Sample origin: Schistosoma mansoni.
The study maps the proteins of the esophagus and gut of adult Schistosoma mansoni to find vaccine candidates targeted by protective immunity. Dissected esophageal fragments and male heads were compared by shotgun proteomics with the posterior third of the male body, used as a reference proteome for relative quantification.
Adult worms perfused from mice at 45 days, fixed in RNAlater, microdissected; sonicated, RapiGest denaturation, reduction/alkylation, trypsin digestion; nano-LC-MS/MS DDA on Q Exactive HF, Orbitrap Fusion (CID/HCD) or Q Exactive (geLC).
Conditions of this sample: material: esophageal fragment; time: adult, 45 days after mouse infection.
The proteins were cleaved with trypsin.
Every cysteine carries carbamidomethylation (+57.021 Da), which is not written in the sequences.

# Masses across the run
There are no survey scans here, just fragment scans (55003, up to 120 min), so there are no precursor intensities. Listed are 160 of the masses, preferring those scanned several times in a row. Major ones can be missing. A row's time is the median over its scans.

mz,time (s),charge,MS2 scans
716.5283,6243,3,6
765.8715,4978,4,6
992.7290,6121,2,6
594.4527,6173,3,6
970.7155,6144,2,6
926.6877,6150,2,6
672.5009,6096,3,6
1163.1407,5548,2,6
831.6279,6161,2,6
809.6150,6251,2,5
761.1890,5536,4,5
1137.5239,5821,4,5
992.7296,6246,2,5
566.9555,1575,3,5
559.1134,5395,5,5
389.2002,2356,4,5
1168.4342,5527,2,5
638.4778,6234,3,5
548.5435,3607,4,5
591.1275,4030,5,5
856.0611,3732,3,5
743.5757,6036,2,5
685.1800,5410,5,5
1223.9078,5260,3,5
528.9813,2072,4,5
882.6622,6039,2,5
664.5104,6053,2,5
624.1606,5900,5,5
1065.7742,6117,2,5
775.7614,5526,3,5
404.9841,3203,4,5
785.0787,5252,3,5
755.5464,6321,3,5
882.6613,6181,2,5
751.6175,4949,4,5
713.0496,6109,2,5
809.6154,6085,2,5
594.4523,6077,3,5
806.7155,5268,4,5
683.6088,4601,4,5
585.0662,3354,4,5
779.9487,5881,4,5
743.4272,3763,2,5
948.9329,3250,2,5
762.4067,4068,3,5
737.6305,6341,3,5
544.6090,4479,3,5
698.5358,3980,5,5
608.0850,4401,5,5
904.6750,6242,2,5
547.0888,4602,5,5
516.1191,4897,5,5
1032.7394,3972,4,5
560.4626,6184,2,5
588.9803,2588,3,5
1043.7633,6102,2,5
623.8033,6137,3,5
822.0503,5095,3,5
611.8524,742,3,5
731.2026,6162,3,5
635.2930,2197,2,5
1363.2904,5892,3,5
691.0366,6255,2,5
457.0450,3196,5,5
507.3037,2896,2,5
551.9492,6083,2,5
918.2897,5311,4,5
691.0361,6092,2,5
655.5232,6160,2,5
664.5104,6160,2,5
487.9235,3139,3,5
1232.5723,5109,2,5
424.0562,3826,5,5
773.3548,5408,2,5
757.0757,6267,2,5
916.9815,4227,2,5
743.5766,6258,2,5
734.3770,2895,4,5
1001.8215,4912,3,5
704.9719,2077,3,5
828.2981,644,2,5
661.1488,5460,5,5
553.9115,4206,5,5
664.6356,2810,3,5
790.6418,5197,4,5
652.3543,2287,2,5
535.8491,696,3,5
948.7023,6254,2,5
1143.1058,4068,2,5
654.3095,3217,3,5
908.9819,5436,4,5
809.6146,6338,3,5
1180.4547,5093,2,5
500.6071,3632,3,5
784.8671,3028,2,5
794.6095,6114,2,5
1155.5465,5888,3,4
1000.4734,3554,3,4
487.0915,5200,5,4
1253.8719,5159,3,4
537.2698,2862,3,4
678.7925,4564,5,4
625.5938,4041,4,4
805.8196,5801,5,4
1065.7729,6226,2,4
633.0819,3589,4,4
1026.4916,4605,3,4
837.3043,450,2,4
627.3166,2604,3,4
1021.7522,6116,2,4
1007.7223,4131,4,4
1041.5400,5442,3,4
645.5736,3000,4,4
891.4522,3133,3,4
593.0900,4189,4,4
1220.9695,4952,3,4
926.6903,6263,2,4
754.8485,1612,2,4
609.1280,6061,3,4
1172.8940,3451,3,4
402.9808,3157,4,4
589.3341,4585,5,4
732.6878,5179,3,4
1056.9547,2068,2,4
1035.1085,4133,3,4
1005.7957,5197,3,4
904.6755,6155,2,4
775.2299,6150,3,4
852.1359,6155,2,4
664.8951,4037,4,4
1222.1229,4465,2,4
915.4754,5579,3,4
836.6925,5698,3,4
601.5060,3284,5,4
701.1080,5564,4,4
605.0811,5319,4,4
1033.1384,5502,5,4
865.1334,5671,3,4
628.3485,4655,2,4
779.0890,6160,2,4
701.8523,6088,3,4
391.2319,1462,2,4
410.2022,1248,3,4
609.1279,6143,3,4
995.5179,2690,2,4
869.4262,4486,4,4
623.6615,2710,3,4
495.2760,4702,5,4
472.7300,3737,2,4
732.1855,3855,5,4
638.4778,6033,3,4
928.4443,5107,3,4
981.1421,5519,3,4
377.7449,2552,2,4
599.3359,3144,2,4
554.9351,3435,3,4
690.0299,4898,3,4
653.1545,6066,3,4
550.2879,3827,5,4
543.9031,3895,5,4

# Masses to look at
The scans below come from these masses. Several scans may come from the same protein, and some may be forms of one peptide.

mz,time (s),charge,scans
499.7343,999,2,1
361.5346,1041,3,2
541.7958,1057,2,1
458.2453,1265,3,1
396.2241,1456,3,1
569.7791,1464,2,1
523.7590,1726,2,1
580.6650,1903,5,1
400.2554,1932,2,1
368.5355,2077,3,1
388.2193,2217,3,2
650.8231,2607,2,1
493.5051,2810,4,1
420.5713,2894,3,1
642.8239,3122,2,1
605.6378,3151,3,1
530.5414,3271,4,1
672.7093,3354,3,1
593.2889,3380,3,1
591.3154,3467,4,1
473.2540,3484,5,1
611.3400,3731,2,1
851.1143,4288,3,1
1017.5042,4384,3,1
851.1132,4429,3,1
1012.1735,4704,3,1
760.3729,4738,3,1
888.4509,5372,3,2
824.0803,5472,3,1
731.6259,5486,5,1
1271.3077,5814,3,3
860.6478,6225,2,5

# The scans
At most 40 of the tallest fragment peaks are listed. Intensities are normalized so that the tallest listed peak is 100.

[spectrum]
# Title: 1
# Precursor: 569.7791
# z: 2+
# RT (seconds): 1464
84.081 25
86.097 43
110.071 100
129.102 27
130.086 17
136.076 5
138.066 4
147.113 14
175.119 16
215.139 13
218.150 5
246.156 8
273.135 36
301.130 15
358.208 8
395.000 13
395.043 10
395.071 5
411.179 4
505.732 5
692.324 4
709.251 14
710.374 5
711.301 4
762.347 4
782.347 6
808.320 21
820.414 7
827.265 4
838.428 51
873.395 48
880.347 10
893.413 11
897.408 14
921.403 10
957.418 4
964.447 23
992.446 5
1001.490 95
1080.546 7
Fragment assignments:
147.113,y1 +K
838.428,y7
1001.490,y8 +Y
301.130,b2 +HY
992.446,b8
129.102,y1-H2O
130.086,y1-NH3
820.414,y7-H2O
273.135,a2
964.447,a8
84.081,imm K-NH3
110.071,imm H
136.076,imm Y
Peptide: HYVDEGYKK
Conf.: 50%
Alternative assignments: none close
Protein: Putative trithorax protein ash2 (A0A3Q0KNQ0), if the peptide is right

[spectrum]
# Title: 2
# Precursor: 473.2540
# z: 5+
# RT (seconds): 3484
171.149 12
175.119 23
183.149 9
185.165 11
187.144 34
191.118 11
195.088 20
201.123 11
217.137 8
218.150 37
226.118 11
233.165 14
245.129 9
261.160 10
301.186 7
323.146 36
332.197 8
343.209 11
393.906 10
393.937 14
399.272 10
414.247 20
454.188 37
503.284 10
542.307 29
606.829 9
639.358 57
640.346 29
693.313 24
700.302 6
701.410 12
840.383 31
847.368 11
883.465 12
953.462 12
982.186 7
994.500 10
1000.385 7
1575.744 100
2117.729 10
Fragment assignments:
218.150,y2 +AK
503.284,y5 +GLD
640.346,y6 +H
883.465,y8 +DK
195.088,b2 +GH
323.146,b3 +Q
454.188,b4 +M
693.313,b7 +PAA
840.383,b8 +F
953.462,b9 +L
201.123,y2-NH3
Peptide: GHQMPAAFLVVASGLDKHGLDAK
Conf.: 90%
Alternative assignments: none close
Protein: Leucine aminopeptidase (M17 family) (A0A3Q0KDV4)
Likely interfering peptide: ALFDMTVPQAPAR, charge 3, m/z 472.92; its peaks: y1 175.119, b3 332.197, y3 343.209, y4 414.247, y5 542.307, y6 639.358

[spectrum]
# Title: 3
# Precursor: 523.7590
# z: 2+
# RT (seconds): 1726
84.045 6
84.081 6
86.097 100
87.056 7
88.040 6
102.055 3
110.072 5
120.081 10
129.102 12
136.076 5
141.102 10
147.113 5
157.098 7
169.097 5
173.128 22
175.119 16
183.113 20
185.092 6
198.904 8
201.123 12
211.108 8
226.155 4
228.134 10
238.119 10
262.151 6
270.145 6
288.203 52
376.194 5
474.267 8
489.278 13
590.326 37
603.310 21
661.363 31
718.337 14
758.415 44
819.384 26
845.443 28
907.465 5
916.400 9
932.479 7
Fragment assignments:
175.119,y1 +R
288.203,y2 +I
474.267,y4 +AD
603.310,y5 +E
718.337,y6 +D
819.384,y7 +T
228.134,b2 +LN
916.400,y8-NH3
211.108,b2-NH3
84.045,imm E-H2O
86.097,imm L/I
87.056,imm N
88.040,imm D
102.055,imm E
Peptide: LNTDEADIR
Conf.: 99%
Alternative assignments: none close
Protein: Leucine aminopeptidase (M17 family) (A0A3Q0KDV4)

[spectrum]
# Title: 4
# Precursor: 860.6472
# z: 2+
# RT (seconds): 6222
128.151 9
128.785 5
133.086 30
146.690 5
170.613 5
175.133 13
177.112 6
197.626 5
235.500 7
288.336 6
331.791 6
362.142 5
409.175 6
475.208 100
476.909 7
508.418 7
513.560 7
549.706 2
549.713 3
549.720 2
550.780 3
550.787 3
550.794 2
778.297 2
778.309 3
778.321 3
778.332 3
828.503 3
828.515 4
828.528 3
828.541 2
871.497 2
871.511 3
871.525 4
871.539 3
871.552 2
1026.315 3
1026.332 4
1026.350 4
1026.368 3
Fragment assignments: none made
Peptide: no peptide assigned

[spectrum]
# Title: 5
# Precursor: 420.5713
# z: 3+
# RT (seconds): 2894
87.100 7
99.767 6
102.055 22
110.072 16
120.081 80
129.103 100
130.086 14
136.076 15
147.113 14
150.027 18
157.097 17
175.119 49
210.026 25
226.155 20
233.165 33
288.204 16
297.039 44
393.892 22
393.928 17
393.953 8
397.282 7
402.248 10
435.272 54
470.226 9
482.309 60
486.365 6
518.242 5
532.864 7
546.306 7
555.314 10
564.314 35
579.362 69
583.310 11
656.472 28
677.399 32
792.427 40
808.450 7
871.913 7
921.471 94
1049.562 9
Fragment assignments:
175.119,y1 +R
288.204,y2 +L
435.272,y3 +F
564.314,y4 +E
677.399,y5 +L
792.427,y6 +D
921.471,y7 +E
1049.562,y8 +K
583.310,b5
546.306,y4-H2O
555.314,a5
226.155,internal PK
470.226,internal PKED
102.055,imm E
120.081,imm F
Peptide: LPKEDLEFLR
Conf.: 99%
Alternative assignments: none close
Protein: Putative neuronal calcium sensor (A0A3Q0KH73)

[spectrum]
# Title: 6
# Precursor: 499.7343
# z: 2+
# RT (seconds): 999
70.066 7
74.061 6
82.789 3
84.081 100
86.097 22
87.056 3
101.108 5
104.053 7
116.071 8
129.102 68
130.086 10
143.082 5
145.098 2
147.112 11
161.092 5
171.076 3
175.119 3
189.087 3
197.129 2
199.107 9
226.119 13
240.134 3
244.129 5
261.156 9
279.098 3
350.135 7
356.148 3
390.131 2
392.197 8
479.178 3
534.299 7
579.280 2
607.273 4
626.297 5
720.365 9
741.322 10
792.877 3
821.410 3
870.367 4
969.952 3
Fragment assignments:
147.112,y1 +K
261.156,y2 +N
392.197,y3 +M
626.297,y5 +YA
741.322,y6 +D
870.367,y7 +E
607.273,b5
129.102,y1-H2O
130.086,y1-NH3
244.129,y2-NH3
240.134,b2-H2O
356.148,b3-NH3
101.108,a1
579.280,a5
350.135,internal DYA
479.178,internal EDYA
84.081,imm K-NH3
87.056,imm N
104.053,imm M
Peptide: KEDYAMNK
Conf.: 99%
Alternative assignments: none close
Protein: Leucine aminopeptidase (M17 family) (A0A3Q0KDV4)

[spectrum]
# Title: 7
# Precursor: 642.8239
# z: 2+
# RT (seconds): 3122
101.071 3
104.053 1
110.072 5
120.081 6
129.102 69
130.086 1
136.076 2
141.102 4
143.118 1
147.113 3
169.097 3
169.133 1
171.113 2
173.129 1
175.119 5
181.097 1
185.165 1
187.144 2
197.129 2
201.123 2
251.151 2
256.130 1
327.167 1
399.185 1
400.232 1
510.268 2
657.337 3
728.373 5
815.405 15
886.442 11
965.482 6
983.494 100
Fragment assignments:
175.119,y1 +R
510.268,y4 +TSF
657.337,y5 +F
728.373,y6 +A
815.405,y7 +S
886.442,y8 +A
983.494,y9 +P
965.482,y9-H2O
141.102,internal PA-CO
169.097,internal PA
256.130,internal PAS
327.167,internal PASA
104.053,imm M
120.081,imm F
Peptide: [+42.0106]-MKPASAFTSFR
Conf.: 99%
Alternative assignments: none close
Protein: Dynactin subunit 6 (A0A3Q0KM93)

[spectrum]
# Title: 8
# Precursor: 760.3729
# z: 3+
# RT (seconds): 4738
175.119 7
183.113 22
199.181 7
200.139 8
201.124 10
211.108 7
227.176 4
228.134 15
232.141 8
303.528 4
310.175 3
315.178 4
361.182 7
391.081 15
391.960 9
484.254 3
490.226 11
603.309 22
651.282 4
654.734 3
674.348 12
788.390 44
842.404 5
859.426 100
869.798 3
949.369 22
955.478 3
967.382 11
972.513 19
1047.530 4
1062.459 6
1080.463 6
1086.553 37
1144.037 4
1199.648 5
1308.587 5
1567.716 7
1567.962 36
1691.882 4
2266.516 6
Fragment assignments:
175.119,y1 +R
232.141,y2 +G
361.182,y3 +E
490.226,y4 +E
603.309,y5 +I
674.348,y6 +A
788.390,y7 +N
859.426,y8 +A
972.513,y9 +I
1086.553,y10 +N
1199.648,y11 +L
651.282,b6
967.382,b9 +DNS
1080.463,b10 +L
842.404,y8-NH3
955.478,y9-NH3
949.369,b9-H2O
1062.459,b10-H2O
183.113,internal SL-H2O
199.181,internal LL-CO
200.139,internal LN-CO
201.124,internal SL
227.176,internal LL
228.134,internal LN
Peptide: FGVM[+15.9949]EADNSLLNIANAIEEGR
Conf.: 99%
Alternative assignments: none close
Protein: Leucine aminopeptidase (M17 family) (A0A3Q0KDV4)

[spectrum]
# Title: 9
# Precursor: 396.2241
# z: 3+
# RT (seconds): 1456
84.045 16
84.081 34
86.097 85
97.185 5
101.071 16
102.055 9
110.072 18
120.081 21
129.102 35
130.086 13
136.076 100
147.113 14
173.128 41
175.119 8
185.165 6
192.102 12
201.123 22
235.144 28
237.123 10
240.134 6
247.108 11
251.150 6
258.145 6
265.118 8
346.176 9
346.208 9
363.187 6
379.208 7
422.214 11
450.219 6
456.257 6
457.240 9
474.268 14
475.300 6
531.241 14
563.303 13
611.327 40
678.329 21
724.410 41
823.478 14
Fragment assignments:
147.113,y1 +K
346.208,y3 +AQ
474.268,y4 +Q
611.327,y5 +H
724.410,y6 +I
823.478,y7 +V
129.102,y1-H2O
130.086,y1-NH3
258.145,y2-NH3
456.257,y4-H2O
457.240,y4-NH3
346.176,b3-H2O
235.144,a2
173.128,internal TV-CO
201.123,internal TV
237.123,internal YT-CO
247.108,internal YT-H2O
251.150,internal IH
265.118,internal YT
379.208,internal IHQ
84.045,imm Q-NH3
84.081,imm K-NH3
86.097,imm L/I
101.071,imm Q
110.072,imm H
136.076,imm Y
Peptide: VYTVIHQAQK
Conf.: 98%
Alternative assignments: none close
Protein: Large ribosomal subunit protein uL29 (G4V5M1)

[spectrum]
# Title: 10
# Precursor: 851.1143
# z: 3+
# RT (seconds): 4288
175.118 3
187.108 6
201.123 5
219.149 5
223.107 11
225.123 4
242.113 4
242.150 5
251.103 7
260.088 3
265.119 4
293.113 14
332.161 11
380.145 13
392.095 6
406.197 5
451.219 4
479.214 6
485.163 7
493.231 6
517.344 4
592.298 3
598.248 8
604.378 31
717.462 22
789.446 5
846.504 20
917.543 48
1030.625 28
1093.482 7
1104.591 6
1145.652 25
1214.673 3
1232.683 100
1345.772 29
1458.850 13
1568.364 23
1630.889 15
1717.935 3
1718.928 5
Fragment assignments:
517.344,y4
604.378,y5 +S
717.462,y6 +I
846.504,y7 +E
917.543,y8 +A
1030.625,y9 +I
1145.652,y10 +D
1232.683,y11 +S
1345.772,y12 +I
1458.850,y13 +L
1630.889,y15 +GD
1717.935,y16 +S
187.108,b2 +VS
479.214,b4 +YE
592.298,b5 +L
1093.482,b10
1214.673,y11-H2O
332.161,b3-H2O
451.219,a4
201.123,internal IS
223.107,internal SY-CO
242.150,internal LQ
251.103,internal SY
260.088,internal SGD
265.119,internal YE-CO
293.113,internal YE
380.145,internal SYE
406.197,internal YEL
493.231,internal SYEL
1718.928,y16 isotope
Peptide: VSYELQNSGDLISDIAEISTIRK
Conf.: 99%
Alternative assignments: none close
Protein: Leucine aminopeptidase (M17 family) (A0A3Q0KDV4)

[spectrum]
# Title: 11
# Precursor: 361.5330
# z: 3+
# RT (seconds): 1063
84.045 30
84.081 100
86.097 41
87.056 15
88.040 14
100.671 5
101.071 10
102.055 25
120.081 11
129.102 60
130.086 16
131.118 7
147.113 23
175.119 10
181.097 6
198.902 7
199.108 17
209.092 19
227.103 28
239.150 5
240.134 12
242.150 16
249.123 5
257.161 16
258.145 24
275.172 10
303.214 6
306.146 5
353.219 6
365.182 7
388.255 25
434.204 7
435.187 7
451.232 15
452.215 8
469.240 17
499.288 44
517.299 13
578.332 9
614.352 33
Fragment assignments:
147.113,y1 +K
275.172,y2 +Q
388.255,y3 +L
517.299,y4 +E
614.352,y5 +P
469.240,b4
129.102,y1-H2O
130.086,y1-NH3
257.161,y2-H2O
258.145,y2-NH3
499.288,y4-H2O
451.232,b4-H2O
452.215,b4-NH3
87.056,a1
84.045,imm E-H2O
84.081,imm K-NH3
86.097,imm L/I
101.071,imm Q
102.055,imm E
Peptide: NKPEPELQK
Conf.: 95%
Alternative assignments: none close
Protein: Large ribosomal subunit protein uL29 (G4V5M1)

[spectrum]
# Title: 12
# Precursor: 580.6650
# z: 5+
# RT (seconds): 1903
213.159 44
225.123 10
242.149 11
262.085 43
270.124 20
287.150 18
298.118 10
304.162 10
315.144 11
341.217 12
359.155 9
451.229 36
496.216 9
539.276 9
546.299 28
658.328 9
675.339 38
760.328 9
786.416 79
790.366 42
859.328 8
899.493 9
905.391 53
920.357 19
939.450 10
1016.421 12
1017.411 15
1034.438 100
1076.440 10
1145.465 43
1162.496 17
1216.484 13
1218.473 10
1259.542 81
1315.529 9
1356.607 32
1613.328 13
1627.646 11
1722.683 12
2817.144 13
Fragment assignments:
304.162,y2 +ER
546.299,y4 +NK
675.339,y5 +E
790.366,y6 +D
905.391,y7 +D
1034.438,y8 +E
1162.496,y9 +Q
1259.542,y10 +P
1356.607,y11 +P
213.159,b2 +VI
341.217,b3 +Q
1016.421,y8-H2O
1017.411,y8-NH3
1145.465,y9-NH3
242.149,internal IQ
262.085,internal CT
287.150,internal QW-CO
315.144,internal QW
359.155,internal KDD
496.216,internal HKDD
Peptide: VIQWCTYHKDDPPPQEDDENKER
Conf.: 99%
Alternative assignments: none close
Protein: S-phase kinase-associated protein 1 (G4VGF4)

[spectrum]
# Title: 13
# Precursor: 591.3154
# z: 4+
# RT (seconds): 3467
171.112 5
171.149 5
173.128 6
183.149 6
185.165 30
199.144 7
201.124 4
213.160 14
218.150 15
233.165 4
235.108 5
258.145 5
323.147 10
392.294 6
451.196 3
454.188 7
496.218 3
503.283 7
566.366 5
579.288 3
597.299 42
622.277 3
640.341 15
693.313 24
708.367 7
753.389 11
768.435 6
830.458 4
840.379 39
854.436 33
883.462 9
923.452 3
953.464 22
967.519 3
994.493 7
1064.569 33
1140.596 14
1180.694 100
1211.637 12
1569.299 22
Same neutral mass as scan 2, at another charge and at about the same time. Shared peaks include that scan's b4, b7, b8, b9, y2, y5, y6 and y8.
Fragment assignments:
218.150,y2 +AK
503.283,y5 +GLD
640.341,y6 +H
768.435,y7 +K
883.462,y8 +D
1140.596,y11 +SGL
1211.637,y12 +A
323.147,b3 +GHQ
454.188,b4 +M
622.277,b6 +PA
693.313,b7 +A
840.379,b8 +F
953.464,b9 +L
201.124,y2-NH3
258.145,internal VAS
Peptide: GHQMPAAFLVVASGLDKHGLDAK
Conf.: 99%
Alternative assignments: none close
Protein: Leucine aminopeptidase (M17 family) (A0A3Q0KDV4)

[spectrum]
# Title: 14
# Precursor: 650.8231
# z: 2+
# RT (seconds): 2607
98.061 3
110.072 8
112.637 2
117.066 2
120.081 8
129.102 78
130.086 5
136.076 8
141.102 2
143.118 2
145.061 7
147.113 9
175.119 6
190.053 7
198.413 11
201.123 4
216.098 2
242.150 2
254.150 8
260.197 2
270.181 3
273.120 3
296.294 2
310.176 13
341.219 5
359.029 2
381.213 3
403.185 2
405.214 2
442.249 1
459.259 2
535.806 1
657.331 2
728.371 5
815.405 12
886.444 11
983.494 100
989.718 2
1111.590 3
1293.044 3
Relative to scan 7, the neutral mass is about 16.00 Da heavier. The peaks in common include that scan's y1, y5, y6, y7, y8 and y9.
Fragment assignments:
175.119,y1 +R
657.331,y5
728.371,y6 +A
815.405,y7 +S
886.444,y8 +A
983.494,y9 +P
1111.590,y10 +K
190.053,b1 +[+42.0106]-M[+15.9949]
254.150,b2-CH4SO
120.081,imm F
Peptide: [+42.0106]-M[+15.9949]KPASAFTSFR
Conf.: 99%
Alternative assignments: none close
Protein: Dynactin subunit 6 (A0A3Q0KM93)

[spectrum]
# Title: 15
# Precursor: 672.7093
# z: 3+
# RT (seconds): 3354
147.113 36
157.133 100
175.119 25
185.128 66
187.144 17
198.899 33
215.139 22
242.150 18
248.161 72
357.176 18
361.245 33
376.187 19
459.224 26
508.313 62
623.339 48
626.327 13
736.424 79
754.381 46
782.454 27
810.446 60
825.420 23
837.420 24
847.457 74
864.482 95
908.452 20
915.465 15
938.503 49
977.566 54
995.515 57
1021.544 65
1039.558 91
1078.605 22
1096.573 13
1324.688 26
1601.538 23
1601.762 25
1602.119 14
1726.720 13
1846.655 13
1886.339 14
Fragment assignments:
147.113,y1 +K
248.161,y2 +T
361.245,y3 +L
508.313,y4 +F
623.339,y5 +D
736.424,y6 +L
864.482,y7 +Q
977.566,y8 +L
1078.605,y9 +T
185.128,b2 +IA
810.446,b8
938.503,b9 +Q
1039.558,b10 +T
847.457,y7-NH3
1021.544,b10-H2O
157.133,a2
782.454,a8
187.144,internal TL-CO
215.139,internal TL
242.150,internal LQ
357.176,internal QLD
376.187,internal LDF
Peptide: IATERPAAQTLQLDFLTK
Conf.: 99%
Alternative assignments: none close
Protein: Dynactin subunit 6 (A0A3Q0KM93)

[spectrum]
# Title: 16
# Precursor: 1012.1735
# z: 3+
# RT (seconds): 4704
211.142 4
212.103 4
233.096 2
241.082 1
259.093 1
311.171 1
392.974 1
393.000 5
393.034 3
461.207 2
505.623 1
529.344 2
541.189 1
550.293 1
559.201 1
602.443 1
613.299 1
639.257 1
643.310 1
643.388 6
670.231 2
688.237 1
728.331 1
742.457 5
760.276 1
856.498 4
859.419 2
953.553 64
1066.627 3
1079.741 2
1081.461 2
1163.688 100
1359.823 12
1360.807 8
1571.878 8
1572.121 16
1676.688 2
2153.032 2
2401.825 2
Fragment assignments:
529.344,y5
643.388,y6 +N
742.457,y7 +V
856.498,y8 +N
953.553,y9 +P
1066.627,y10 +L
1163.688,y11 +P
1359.823,y13 +PV
233.096,b2 +TM
461.207,b4 +LD
859.419,b8
728.331,b7-H2O
211.142,internal PL
212.103,internal PN
241.082,internal EE-H2O
259.093,internal EE
311.171,internal PNV
Peptide: TMLDDLGLEEQGDEEPVPLPNVNAGILR
Conf.: 90%
Alternative assignments: none close
Protein: S-phase kinase-associated protein 1 (G4VGF4)

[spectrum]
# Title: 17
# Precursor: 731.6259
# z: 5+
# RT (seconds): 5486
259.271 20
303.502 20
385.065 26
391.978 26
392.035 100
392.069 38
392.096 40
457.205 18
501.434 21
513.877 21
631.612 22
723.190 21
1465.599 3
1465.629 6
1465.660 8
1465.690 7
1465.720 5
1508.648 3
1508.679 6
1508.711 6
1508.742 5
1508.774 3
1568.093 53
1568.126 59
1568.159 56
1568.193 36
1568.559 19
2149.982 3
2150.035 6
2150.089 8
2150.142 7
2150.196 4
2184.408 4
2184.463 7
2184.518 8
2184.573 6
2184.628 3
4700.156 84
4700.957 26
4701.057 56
Fragment assignments: none made
Peptide: not identified

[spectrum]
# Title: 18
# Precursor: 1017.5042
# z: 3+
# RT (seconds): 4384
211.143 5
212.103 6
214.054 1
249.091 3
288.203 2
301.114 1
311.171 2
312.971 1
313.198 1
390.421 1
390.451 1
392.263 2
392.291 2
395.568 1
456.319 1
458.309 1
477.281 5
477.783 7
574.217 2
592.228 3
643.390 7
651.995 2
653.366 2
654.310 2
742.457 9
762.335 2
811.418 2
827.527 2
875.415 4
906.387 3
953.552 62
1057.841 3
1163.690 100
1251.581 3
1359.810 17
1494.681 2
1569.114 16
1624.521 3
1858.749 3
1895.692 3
Against scan 16, this peptide measures about 15.99 Da heavier. Recurring here: scan 16's y6, y7, y9, y11 and y13. Shifted by that mass: that scan's b2 to 249.091, b8 to 875.415.
Fragment assignments:
288.203,y2 +LR
458.309,y4 +GI
643.390,y6 +NA
742.457,y7 +V
953.552,y9 +PN
477.281,y9++
1163.690,y11 +PL
1359.810,y13 +PV
249.091,b2 +TM[+15.9949]
592.228,b5 +LDD
762.335,b7 +LG
875.415,b8 +L
574.217,b5-H2O
811.418,b8-CH4SO
211.143,internal PL
212.103,internal PN
301.114,internal QGD
311.171,internal PNV
Peptide: TM[+15.9949]LDDLGLEEQGDEEPVPLPNVNAGILR
Conf.: 90%
Alternative assignments: none close
Protein: S-phase kinase-associated protein 1 (G4VGF4)

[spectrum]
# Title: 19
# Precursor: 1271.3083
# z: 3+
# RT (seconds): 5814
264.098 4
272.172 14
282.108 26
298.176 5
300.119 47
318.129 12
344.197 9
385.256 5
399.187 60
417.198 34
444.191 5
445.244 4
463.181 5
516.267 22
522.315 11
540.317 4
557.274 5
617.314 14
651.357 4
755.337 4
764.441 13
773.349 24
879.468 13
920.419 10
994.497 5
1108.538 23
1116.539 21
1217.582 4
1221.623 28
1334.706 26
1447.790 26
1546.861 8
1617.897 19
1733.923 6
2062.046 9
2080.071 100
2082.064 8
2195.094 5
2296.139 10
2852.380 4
Fragment assignments:
272.172,y2 +PR
385.256,y3 +L
522.315,y4 +H
651.357,y5 +E
764.441,y6 +I
879.468,y7 +D
994.497,y8 +D
1108.538,y9 +N
1221.623,y10 +L
1334.706,y11 +L
1447.790,y12 +L
1546.861,y13 +V
1617.897,y14 +A
2080.071,y18
2195.094,y19 +D
2296.139,y20 +T
318.129,b3 +[+42.0106]-STS
417.198,b4 +V
516.267,b5 +V
617.314,b6 +T
2062.046,y18-H2O
300.119,b3-H2O
399.187,b4-H2O
298.176,internal VTP
344.197,internal PVF
444.191,internal PVSC
445.244,internal TPVF
463.181,internal DPSY
540.317,internal PVFPV
557.274,internal PVSCL
Peptide: [+42.0106]-STSVVTPVFPVSCLTDPSYDAVLLLNDDIEHLPR
Conf.: 99%
Alternative assignments: none close
Protein: Leucine aminopeptidase (M17 family) (A0A3Q0KDV4)

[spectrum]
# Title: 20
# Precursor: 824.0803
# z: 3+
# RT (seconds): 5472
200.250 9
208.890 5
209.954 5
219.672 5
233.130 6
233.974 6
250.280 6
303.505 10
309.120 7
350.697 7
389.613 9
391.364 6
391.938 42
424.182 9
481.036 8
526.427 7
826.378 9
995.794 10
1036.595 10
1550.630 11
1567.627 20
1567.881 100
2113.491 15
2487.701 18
Fragment assignments: none made
Peptide: unassigned

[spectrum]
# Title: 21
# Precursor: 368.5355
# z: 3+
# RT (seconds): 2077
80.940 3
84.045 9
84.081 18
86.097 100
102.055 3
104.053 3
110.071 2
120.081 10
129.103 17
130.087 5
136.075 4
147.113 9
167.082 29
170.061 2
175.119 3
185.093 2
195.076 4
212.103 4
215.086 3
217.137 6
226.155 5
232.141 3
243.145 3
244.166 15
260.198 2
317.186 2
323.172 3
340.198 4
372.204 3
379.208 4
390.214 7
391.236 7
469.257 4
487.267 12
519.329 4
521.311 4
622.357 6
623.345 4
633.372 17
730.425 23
Fragment assignments:
147.113,y1 +K
244.166,y2 +P
391.236,y3 +F
519.329,y4 +K
633.372,y5 +N
730.425,y6 +P
129.103,y1-H2O
130.087,y1-NH3
226.155,y2-H2O
102.055,a1
212.103,internal PN
243.145,internal NK
340.198,internal PNK
390.214,internal NKF
487.267,internal PNKF
84.045,imm E-H2O
84.081,imm K-NH3
86.097,imm L/I
104.053,imm M
120.081,imm F
Peptide: EMLPNKFPK
Conf.: 99%
Alternative assignments: none close
Protein: Leucine aminopeptidase (M17 family) (A0A3Q0KDV4)

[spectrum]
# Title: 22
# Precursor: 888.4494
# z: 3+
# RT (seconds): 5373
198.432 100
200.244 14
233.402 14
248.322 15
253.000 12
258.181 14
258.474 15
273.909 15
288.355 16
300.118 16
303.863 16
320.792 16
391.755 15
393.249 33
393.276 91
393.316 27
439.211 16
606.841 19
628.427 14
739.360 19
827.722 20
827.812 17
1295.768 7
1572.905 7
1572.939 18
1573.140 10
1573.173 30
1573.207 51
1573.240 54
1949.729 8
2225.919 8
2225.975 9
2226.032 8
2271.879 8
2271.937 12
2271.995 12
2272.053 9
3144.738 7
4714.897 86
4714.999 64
Fragment assignments: none made
Peptide: not identified

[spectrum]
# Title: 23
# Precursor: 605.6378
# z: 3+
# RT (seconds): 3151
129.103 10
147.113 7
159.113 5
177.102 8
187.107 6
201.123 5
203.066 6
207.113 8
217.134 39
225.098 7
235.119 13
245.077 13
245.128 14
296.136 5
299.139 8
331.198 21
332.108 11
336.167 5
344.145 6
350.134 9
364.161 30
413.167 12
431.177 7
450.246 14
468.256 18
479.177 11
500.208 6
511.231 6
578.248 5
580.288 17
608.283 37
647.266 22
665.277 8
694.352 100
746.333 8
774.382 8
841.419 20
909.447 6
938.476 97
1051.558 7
Fragment assignments:
147.113,y1 +K
331.198,y3 +PS
468.256,y4 +H
694.352,y6 +PE
841.419,y7 +F
938.476,y8 +P
1051.558,y9 +I
350.134,b3 +FSD
479.177,b4 +E
578.248,b5 +V
665.277,b6 +S
129.103,y1-H2O
450.246,y4-H2O
647.266,b6-H2O
746.333,b7-H2O
207.113,a2
159.113,internal VS-CO
187.107,internal VS
203.066,internal SD
217.134,internal PF-CO
235.119,internal HP
245.077,internal DE
245.128,internal PF
332.108,internal SDE
344.145,internal DEV
364.161,internal PEH
431.177,internal SDEV
511.231,internal FPEH
608.283,internal PFPEH
Peptide: FSDEVSVIPFPEHPSK
Conf.: 99%
Alternative assignments: none close
Protein: Leucine aminopeptidase (M17 family) (A0A3Q0KDV4)

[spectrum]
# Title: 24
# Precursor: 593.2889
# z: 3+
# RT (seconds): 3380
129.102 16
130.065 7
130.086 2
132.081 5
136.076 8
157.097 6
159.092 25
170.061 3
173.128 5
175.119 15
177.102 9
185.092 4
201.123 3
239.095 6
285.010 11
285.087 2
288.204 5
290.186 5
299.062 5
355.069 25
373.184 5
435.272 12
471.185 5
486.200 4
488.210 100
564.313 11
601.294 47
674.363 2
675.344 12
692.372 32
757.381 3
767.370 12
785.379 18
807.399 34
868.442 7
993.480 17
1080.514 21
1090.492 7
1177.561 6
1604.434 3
Fragment assignments:
175.119,y1 +R
288.204,y2 +L
435.272,y3 +F
564.313,y4 +E
692.372,y5 +Q
807.399,y6 +D
993.480,y7 +W
1080.514,y8 +S
1177.561,y9 +P
373.184,b3 +RTD
488.210,b4 +D
601.294,b5 +I
785.379,b7 +PS
674.363,y5-H2O
675.344,y5-NH3
471.185,b4-NH3
767.370,b7-H2O
757.381,a7
157.097,internal PS-CO
185.092,internal PS
486.200,internal PSWD
159.092,imm W
Peptide: RTDDIPSWDQEFLR
Conf.: 99%
Alternative assignments: none close
Protein: S-phase kinase-associated protein 1 (G4VGF4)

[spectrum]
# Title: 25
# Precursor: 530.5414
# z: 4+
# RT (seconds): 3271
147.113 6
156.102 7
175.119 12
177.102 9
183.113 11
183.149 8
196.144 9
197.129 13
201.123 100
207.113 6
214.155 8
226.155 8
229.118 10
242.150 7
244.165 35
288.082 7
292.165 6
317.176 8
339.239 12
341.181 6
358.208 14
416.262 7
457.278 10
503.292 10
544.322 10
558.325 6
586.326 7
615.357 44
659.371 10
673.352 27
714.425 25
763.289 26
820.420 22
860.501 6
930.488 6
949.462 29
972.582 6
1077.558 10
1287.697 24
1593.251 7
Fragment assignments:
147.113,y1 +K
244.165,y2 +P
358.208,y3 +N
457.278,y4 +V
673.352,y6 +SE
820.420,y7 +F
949.462,y8 +E
1077.558,y9 +K
1287.697,y11 +PL
229.118,b2 +DL
226.155,y2-H2O
341.181,y3-NH3
201.123,a2
214.155,internal LQ-CO
242.150,internal LQ
292.165,internal YK
339.239,internal KPL
Peptide: DLQLAYKPLKEFSEVNPK
Conf.: 99%
Alternative assignments: none close
Protein: Leucine aminopeptidase (M17 family) (A0A3Q0KDV4)

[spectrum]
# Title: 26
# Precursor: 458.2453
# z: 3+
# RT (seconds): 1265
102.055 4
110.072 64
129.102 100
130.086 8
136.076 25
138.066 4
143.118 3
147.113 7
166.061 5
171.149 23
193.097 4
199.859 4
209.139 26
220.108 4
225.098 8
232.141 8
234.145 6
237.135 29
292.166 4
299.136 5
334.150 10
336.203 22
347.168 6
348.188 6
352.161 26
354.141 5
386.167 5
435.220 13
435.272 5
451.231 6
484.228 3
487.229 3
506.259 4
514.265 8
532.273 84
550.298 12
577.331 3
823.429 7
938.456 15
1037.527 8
Fragment assignments:
147.113,y1 +K
234.145,y2 +S
348.188,y3 +N
435.220,y4 +S
532.273,y5 +P
823.429,y7 +YK
938.456,y8 +D
1037.527,y9 +V
336.203,b3 +VVH
435.272,b4 +V
550.298,b5 +D
129.102,y1-H2O
130.086,y1-NH3
514.265,y5-H2O
171.149,a2
209.139,internal VH-CO
237.135,internal VH
292.166,internal YK
299.136,internal PSN
352.161,internal HVD
386.167,internal PSNS
451.231,internal VHVD
506.259,internal VDYK
110.072,imm H
136.076,imm Y
Peptide: VVHVDYKPSNSK
Conf.: 98%
Alternative assignments: none close
Protein: Leucine aminopeptidase (M17 family) (A0A3Q0KDV4)

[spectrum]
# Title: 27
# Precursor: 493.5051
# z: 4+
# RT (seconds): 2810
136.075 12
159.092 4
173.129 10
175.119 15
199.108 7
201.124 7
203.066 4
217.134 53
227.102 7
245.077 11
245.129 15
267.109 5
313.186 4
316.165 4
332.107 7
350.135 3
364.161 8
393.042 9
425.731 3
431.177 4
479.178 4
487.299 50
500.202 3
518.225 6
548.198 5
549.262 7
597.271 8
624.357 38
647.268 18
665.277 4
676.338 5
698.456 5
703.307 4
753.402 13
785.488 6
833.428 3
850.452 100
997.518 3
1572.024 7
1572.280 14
Relative to scan 23, this peptide measures about 156.10 Da heavier. Recurring here: scan 23's b3, b4 and b6. Moved by the same mass: that scan's y3 to 487.299 (y4 here), y4 to 624.357 (y5 here), y6 to 850.452 (y7 here), y7 to 997.518 (y8 here).
Fragment assignments:
175.119,y1 +R
487.299,y4 +PSK
624.357,y5 +H
753.402,y6 +E
850.452,y7 +P
425.731,y7++
997.518,y8 +F
350.135,b3 +FSD
479.178,b4 +E
665.277,b6 +VS
833.428,y7-NH3
647.268,b6-H2O
199.108,internal PE-CO
203.066,internal SD
217.134,internal PF-CO
227.102,internal PE
245.077,internal DE
245.129,internal PF
267.109,internal EH
313.186,internal PSK
332.107,internal SDE
364.161,internal PEH
431.177,internal SDEV
676.338,internal PEHPSK
Peptide: FSDEVSVIPFPEHPSKR
Conf.: 98%
Alternative assignments: none close
Protein: Leucine aminopeptidase (M17 family) (A0A3Q0KDV4)

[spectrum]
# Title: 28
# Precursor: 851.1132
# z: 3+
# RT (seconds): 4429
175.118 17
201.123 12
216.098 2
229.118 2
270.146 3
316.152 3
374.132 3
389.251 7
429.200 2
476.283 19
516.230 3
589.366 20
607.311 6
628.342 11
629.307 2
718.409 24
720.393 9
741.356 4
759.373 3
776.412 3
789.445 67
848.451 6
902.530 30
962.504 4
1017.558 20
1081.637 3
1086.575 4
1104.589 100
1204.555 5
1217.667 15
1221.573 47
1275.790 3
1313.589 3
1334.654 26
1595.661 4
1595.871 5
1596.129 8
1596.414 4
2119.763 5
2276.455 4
Fragment assignments:
175.118,y1 +R
389.251,y3 +TI
476.283,y4 +S
589.366,y5 +I
718.409,y6 +E
789.445,y7 +A
902.530,y8 +I
1017.558,y9 +D
1104.589,y10 +S
1217.667,y11 +I
607.311,b5
720.393,b6 +L
848.451,b7 +Q
1221.573,b11
1334.654,b12 +L
1086.575,y10-H2O
1204.555,b11-NH3
759.373,b14-NH3++
201.123,internal IS
229.118,internal DL
316.152,internal ISD
374.132,internal NSGD
429.200,internal DIAE
Peptide: KVSYELQNSGDLISDIAEISTIR
Conf.: 99%
Alternative assignments: none close
Protein: Leucine aminopeptidase (M17 family) (A0A3Q0KDV4)

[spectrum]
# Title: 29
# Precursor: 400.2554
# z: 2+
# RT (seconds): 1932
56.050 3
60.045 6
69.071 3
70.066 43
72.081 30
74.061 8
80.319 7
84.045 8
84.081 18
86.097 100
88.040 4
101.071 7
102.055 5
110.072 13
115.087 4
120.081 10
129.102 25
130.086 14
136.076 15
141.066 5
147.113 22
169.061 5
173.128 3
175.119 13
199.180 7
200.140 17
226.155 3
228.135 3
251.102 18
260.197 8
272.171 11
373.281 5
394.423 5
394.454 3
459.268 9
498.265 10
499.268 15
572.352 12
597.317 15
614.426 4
Fragment assignments:
147.113,y1 +K
260.197,y2 +L
373.281,y3 +L
228.135,b2 +NL
129.102,y1-H2O
130.086,y1-NH3
200.140,a2
84.045,imm Q-NH3
84.081,imm K-NH3
86.097,imm L/I
101.071,imm Q
Peptide: NLQALLK
Conf.: 50%
Alternative assignments: none close

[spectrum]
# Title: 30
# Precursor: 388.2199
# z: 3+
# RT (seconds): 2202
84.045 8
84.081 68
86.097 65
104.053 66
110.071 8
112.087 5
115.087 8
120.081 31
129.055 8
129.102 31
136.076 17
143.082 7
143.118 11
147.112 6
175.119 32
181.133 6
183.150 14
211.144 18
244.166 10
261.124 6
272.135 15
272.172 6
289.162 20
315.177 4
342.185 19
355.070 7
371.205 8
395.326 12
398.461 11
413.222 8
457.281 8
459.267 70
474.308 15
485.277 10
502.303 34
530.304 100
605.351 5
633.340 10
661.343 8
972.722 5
Fragment assignments:
175.119,y1 +R
289.162,y2 +N
459.267,y4 +AV
530.304,y5 +A
661.343,y6 +M
502.303,b4
633.340,b5 +M
272.135,y2-NH3
371.205,b3-H2O
485.277,b4-NH3
474.308,a4
605.351,a5
115.087,internal AA-CO
143.082,internal AA
183.150,internal PL-CO
211.144,internal PL
261.124,internal YP
342.185,internal PLM
413.222,internal PLMA
84.081,imm K-NH3
86.097,imm L/I
104.053,imm M
112.087,imm R-NH3
136.076,imm Y
Peptide: KYPLMAAVNR
Conf.: 99%
Alternative assignments: none close
Protein: Leucine aminopeptidase (M17 family) (A0A3Q0KDV4)

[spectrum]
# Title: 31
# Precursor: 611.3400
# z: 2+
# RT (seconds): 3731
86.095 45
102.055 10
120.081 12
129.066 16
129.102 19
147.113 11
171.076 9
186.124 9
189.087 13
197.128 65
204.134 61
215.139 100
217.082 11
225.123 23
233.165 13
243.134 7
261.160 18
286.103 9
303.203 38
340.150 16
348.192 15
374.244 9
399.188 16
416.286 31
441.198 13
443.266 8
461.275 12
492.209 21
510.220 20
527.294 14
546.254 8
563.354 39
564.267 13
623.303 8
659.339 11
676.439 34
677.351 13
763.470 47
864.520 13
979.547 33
Fragment assignments:
147.113,y1 +K
204.134,y2 +G
303.203,y3 +V
416.286,y4 +L
563.354,y5 +F
676.439,y6 +L
763.470,y7 +S
864.520,y8 +T
979.547,y9 +D
243.134,b2 +EI
129.102,y1-H2O
186.124,y2-H2O
225.123,b2-H2O
340.150,b3-H2O
441.198,b4-H2O
102.055,a1
215.139,a2
171.076,internal TS-H2O
189.087,internal TS
217.082,internal DT
233.165,internal LF-CO
261.160,internal LF
348.192,internal SLF
374.244,internal LFL
461.275,internal SLFL
86.095,imm L/I
120.081,imm F
Peptide: EIDTSLFLVGK
Conf.: 99%
Alternative assignments: none close
Protein: Leucine aminopeptidase (M17 family) (A0A3Q0KDV4)

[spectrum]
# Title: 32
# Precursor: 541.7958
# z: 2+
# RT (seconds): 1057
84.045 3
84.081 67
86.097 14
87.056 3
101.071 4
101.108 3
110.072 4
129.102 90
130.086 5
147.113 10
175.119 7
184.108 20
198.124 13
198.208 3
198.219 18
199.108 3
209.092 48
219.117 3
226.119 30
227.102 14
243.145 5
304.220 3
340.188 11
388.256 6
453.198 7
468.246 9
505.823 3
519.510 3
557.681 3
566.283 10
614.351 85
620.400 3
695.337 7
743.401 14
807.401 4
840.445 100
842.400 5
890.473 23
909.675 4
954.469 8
The same neutral mass as scan 11, at another charge and at about the same time. The peaks in common include that scan's y1, y3 and y5.
Fragment assignments:
147.113,y1 +K
388.256,y3 +LQ
614.351,y5 +PE
743.401,y6 +E
840.445,y7 +P
243.145,b2 +NK
695.337,b6
129.102,y1-H2O
130.086,y1-NH3
226.119,b2-NH3
87.056,a1
199.108,internal PE-CO
209.092,internal PE-H2O
227.102,internal PE
340.188,internal PEL
453.198,internal PEPE
468.246,internal PELQ
566.283,internal PEPEL
84.045,imm E-H2O
84.081,imm K-NH3
86.097,imm L/I
101.071,imm Q
101.108,imm K
Peptide: NKPEPELQK
Conf.: 99%
Alternative assignments: none close
Protein: Large ribosomal subunit protein uL29 (G4V5M1)

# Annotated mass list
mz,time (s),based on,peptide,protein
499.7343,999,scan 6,KEDYAMNK,Leucine aminopeptidase (M17 family) (A0A3Q0KDV4)
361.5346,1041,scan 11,NKPEPELQK,Large ribosomal subunit protein uL29 (G4V5M1)
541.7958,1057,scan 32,NKPEPELQK,Large ribosomal subunit protein uL29 (G4V5M1)
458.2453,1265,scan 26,VVHVDYKPSNSK,Leucine aminopeptidase (M17 family) (A0A3Q0KDV4)
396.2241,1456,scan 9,VYTVIHQAQK,Large ribosomal subunit protein uL29 (G4V5M1)
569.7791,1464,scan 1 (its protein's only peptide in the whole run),HYVDEGYKK (uncertain),"Putative trithorax protein ash2 (A0A3Q0KNQ0), if the peptide is right (rests on one peptide)"
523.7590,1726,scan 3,LNTDEADIR,Leucine aminopeptidase (M17 family) (A0A3Q0KDV4)
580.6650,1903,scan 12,VIQWCTYHKDDPPPQEDDENKER,S-phase kinase-associated protein 1 (G4VGF4)
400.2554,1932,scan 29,NLQALLK (uncertain),-
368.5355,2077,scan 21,EMLPNKFPK,Leucine aminopeptidase (M17 family) (A0A3Q0KDV4)
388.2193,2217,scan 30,KYPLMAAVNR,Leucine aminopeptidase (M17 family) (A0A3Q0KDV4)
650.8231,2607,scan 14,[+42.0106]-M[+15.9949]KPASAFTSFR,Dynactin subunit 6 (A0A3Q0KM93)
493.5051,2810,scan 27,FSDEVSVIPFPEHPSKR,Leucine aminopeptidase (M17 family) (A0A3Q0KDV4)
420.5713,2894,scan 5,LPKEDLEFLR,Putative neuronal calcium sensor (A0A3Q0KH73)
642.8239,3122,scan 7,[+42.0106]-MKPASAFTSFR,Dynactin subunit 6 (A0A3Q0KM93)
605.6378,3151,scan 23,FSDEVSVIPFPEHPSK,Leucine aminopeptidase (M17 family) (A0A3Q0KDV4)
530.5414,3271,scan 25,DLQLAYKPLKEFSEVNPK,Leucine aminopeptidase (M17 family) (A0A3Q0KDV4)
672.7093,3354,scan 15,IATERPAAQTLQLDFLTK,Dynactin subunit 6 (A0A3Q0KM93)
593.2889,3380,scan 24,RTDDIPSWDQEFLR,S-phase kinase-associated protein 1 (G4VGF4)
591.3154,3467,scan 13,GHQMPAAFLVVASGLDKHGLDAK,Leucine aminopeptidase (M17 family) (A0A3Q0KDV4)
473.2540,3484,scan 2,GHQMPAAFLVVASGLDKHGLDAK,Leucine aminopeptidase (M17 family) (A0A3Q0KDV4)
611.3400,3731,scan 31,EIDTSLFLVGK,Leucine aminopeptidase (M17 family) (A0A3Q0KDV4)
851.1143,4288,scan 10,VSYELQNSGDLISDIAEISTIRK,Leucine aminopeptidase (M17 family) (A0A3Q0KDV4)
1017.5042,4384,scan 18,TM[+15.9949]LDDLGLEEQGDEEPVPLPNVNAGILR,S-phase kinase-associated protein 1 (G4VGF4)
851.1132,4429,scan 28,KVSYELQNSGDLISDIAEISTIR,Leucine aminopeptidase (M17 family) (A0A3Q0KDV4)
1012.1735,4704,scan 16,TMLDDLGLEEQGDEEPVPLPNVNAGILR,S-phase kinase-associated protein 1 (G4VGF4)
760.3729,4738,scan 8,FGVM[+15.9949]EADNSLLNIANAIEEGR,Leucine aminopeptidase (M17 family) (A0A3Q0KDV4)
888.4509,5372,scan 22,unknown,-
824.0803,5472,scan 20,unknown,-
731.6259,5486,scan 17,unknown,-
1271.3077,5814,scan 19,[+42.0106]-STSVVTPVFPVSCLTDPSYDAVLLLNDDIEHLPR,Leucine aminopeptidase (M17 family) (A0A3Q0KDV4)
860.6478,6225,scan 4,unknown,-

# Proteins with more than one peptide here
- Scans 2, 3, 6, 8, 10, 13, 19, 21, 23, 25, 26, 27, 28, 30 and 31: 14 peptides of Leucine aminopeptidase (M17 family) (A0A3Q0KDV4). These scans cover residues 2-70, 79-87, 150-158, 162-182, 226-235, 247-269, 408-438 and 460-482 of its 523 residues.
- Scans 7, 14 and 15: 2 peptides of Dynactin subunit 6 (A0A3Q0KM93). These scans cover residues 1-11 and 146-163 of its 186 residues.
- Scans 9, 11 and 32: 2 peptides of Large ribosomal subunit protein uL29 (G4V5M1). These scans cover residues 11-19 and 59-68 of its 125 residues.
- Scans 12, 16, 18 and 24: 3 peptides of S-phase kinase-associated protein 1 (G4VGF4). These scans cover residues 29-56 and 58-94 of its 163 residues.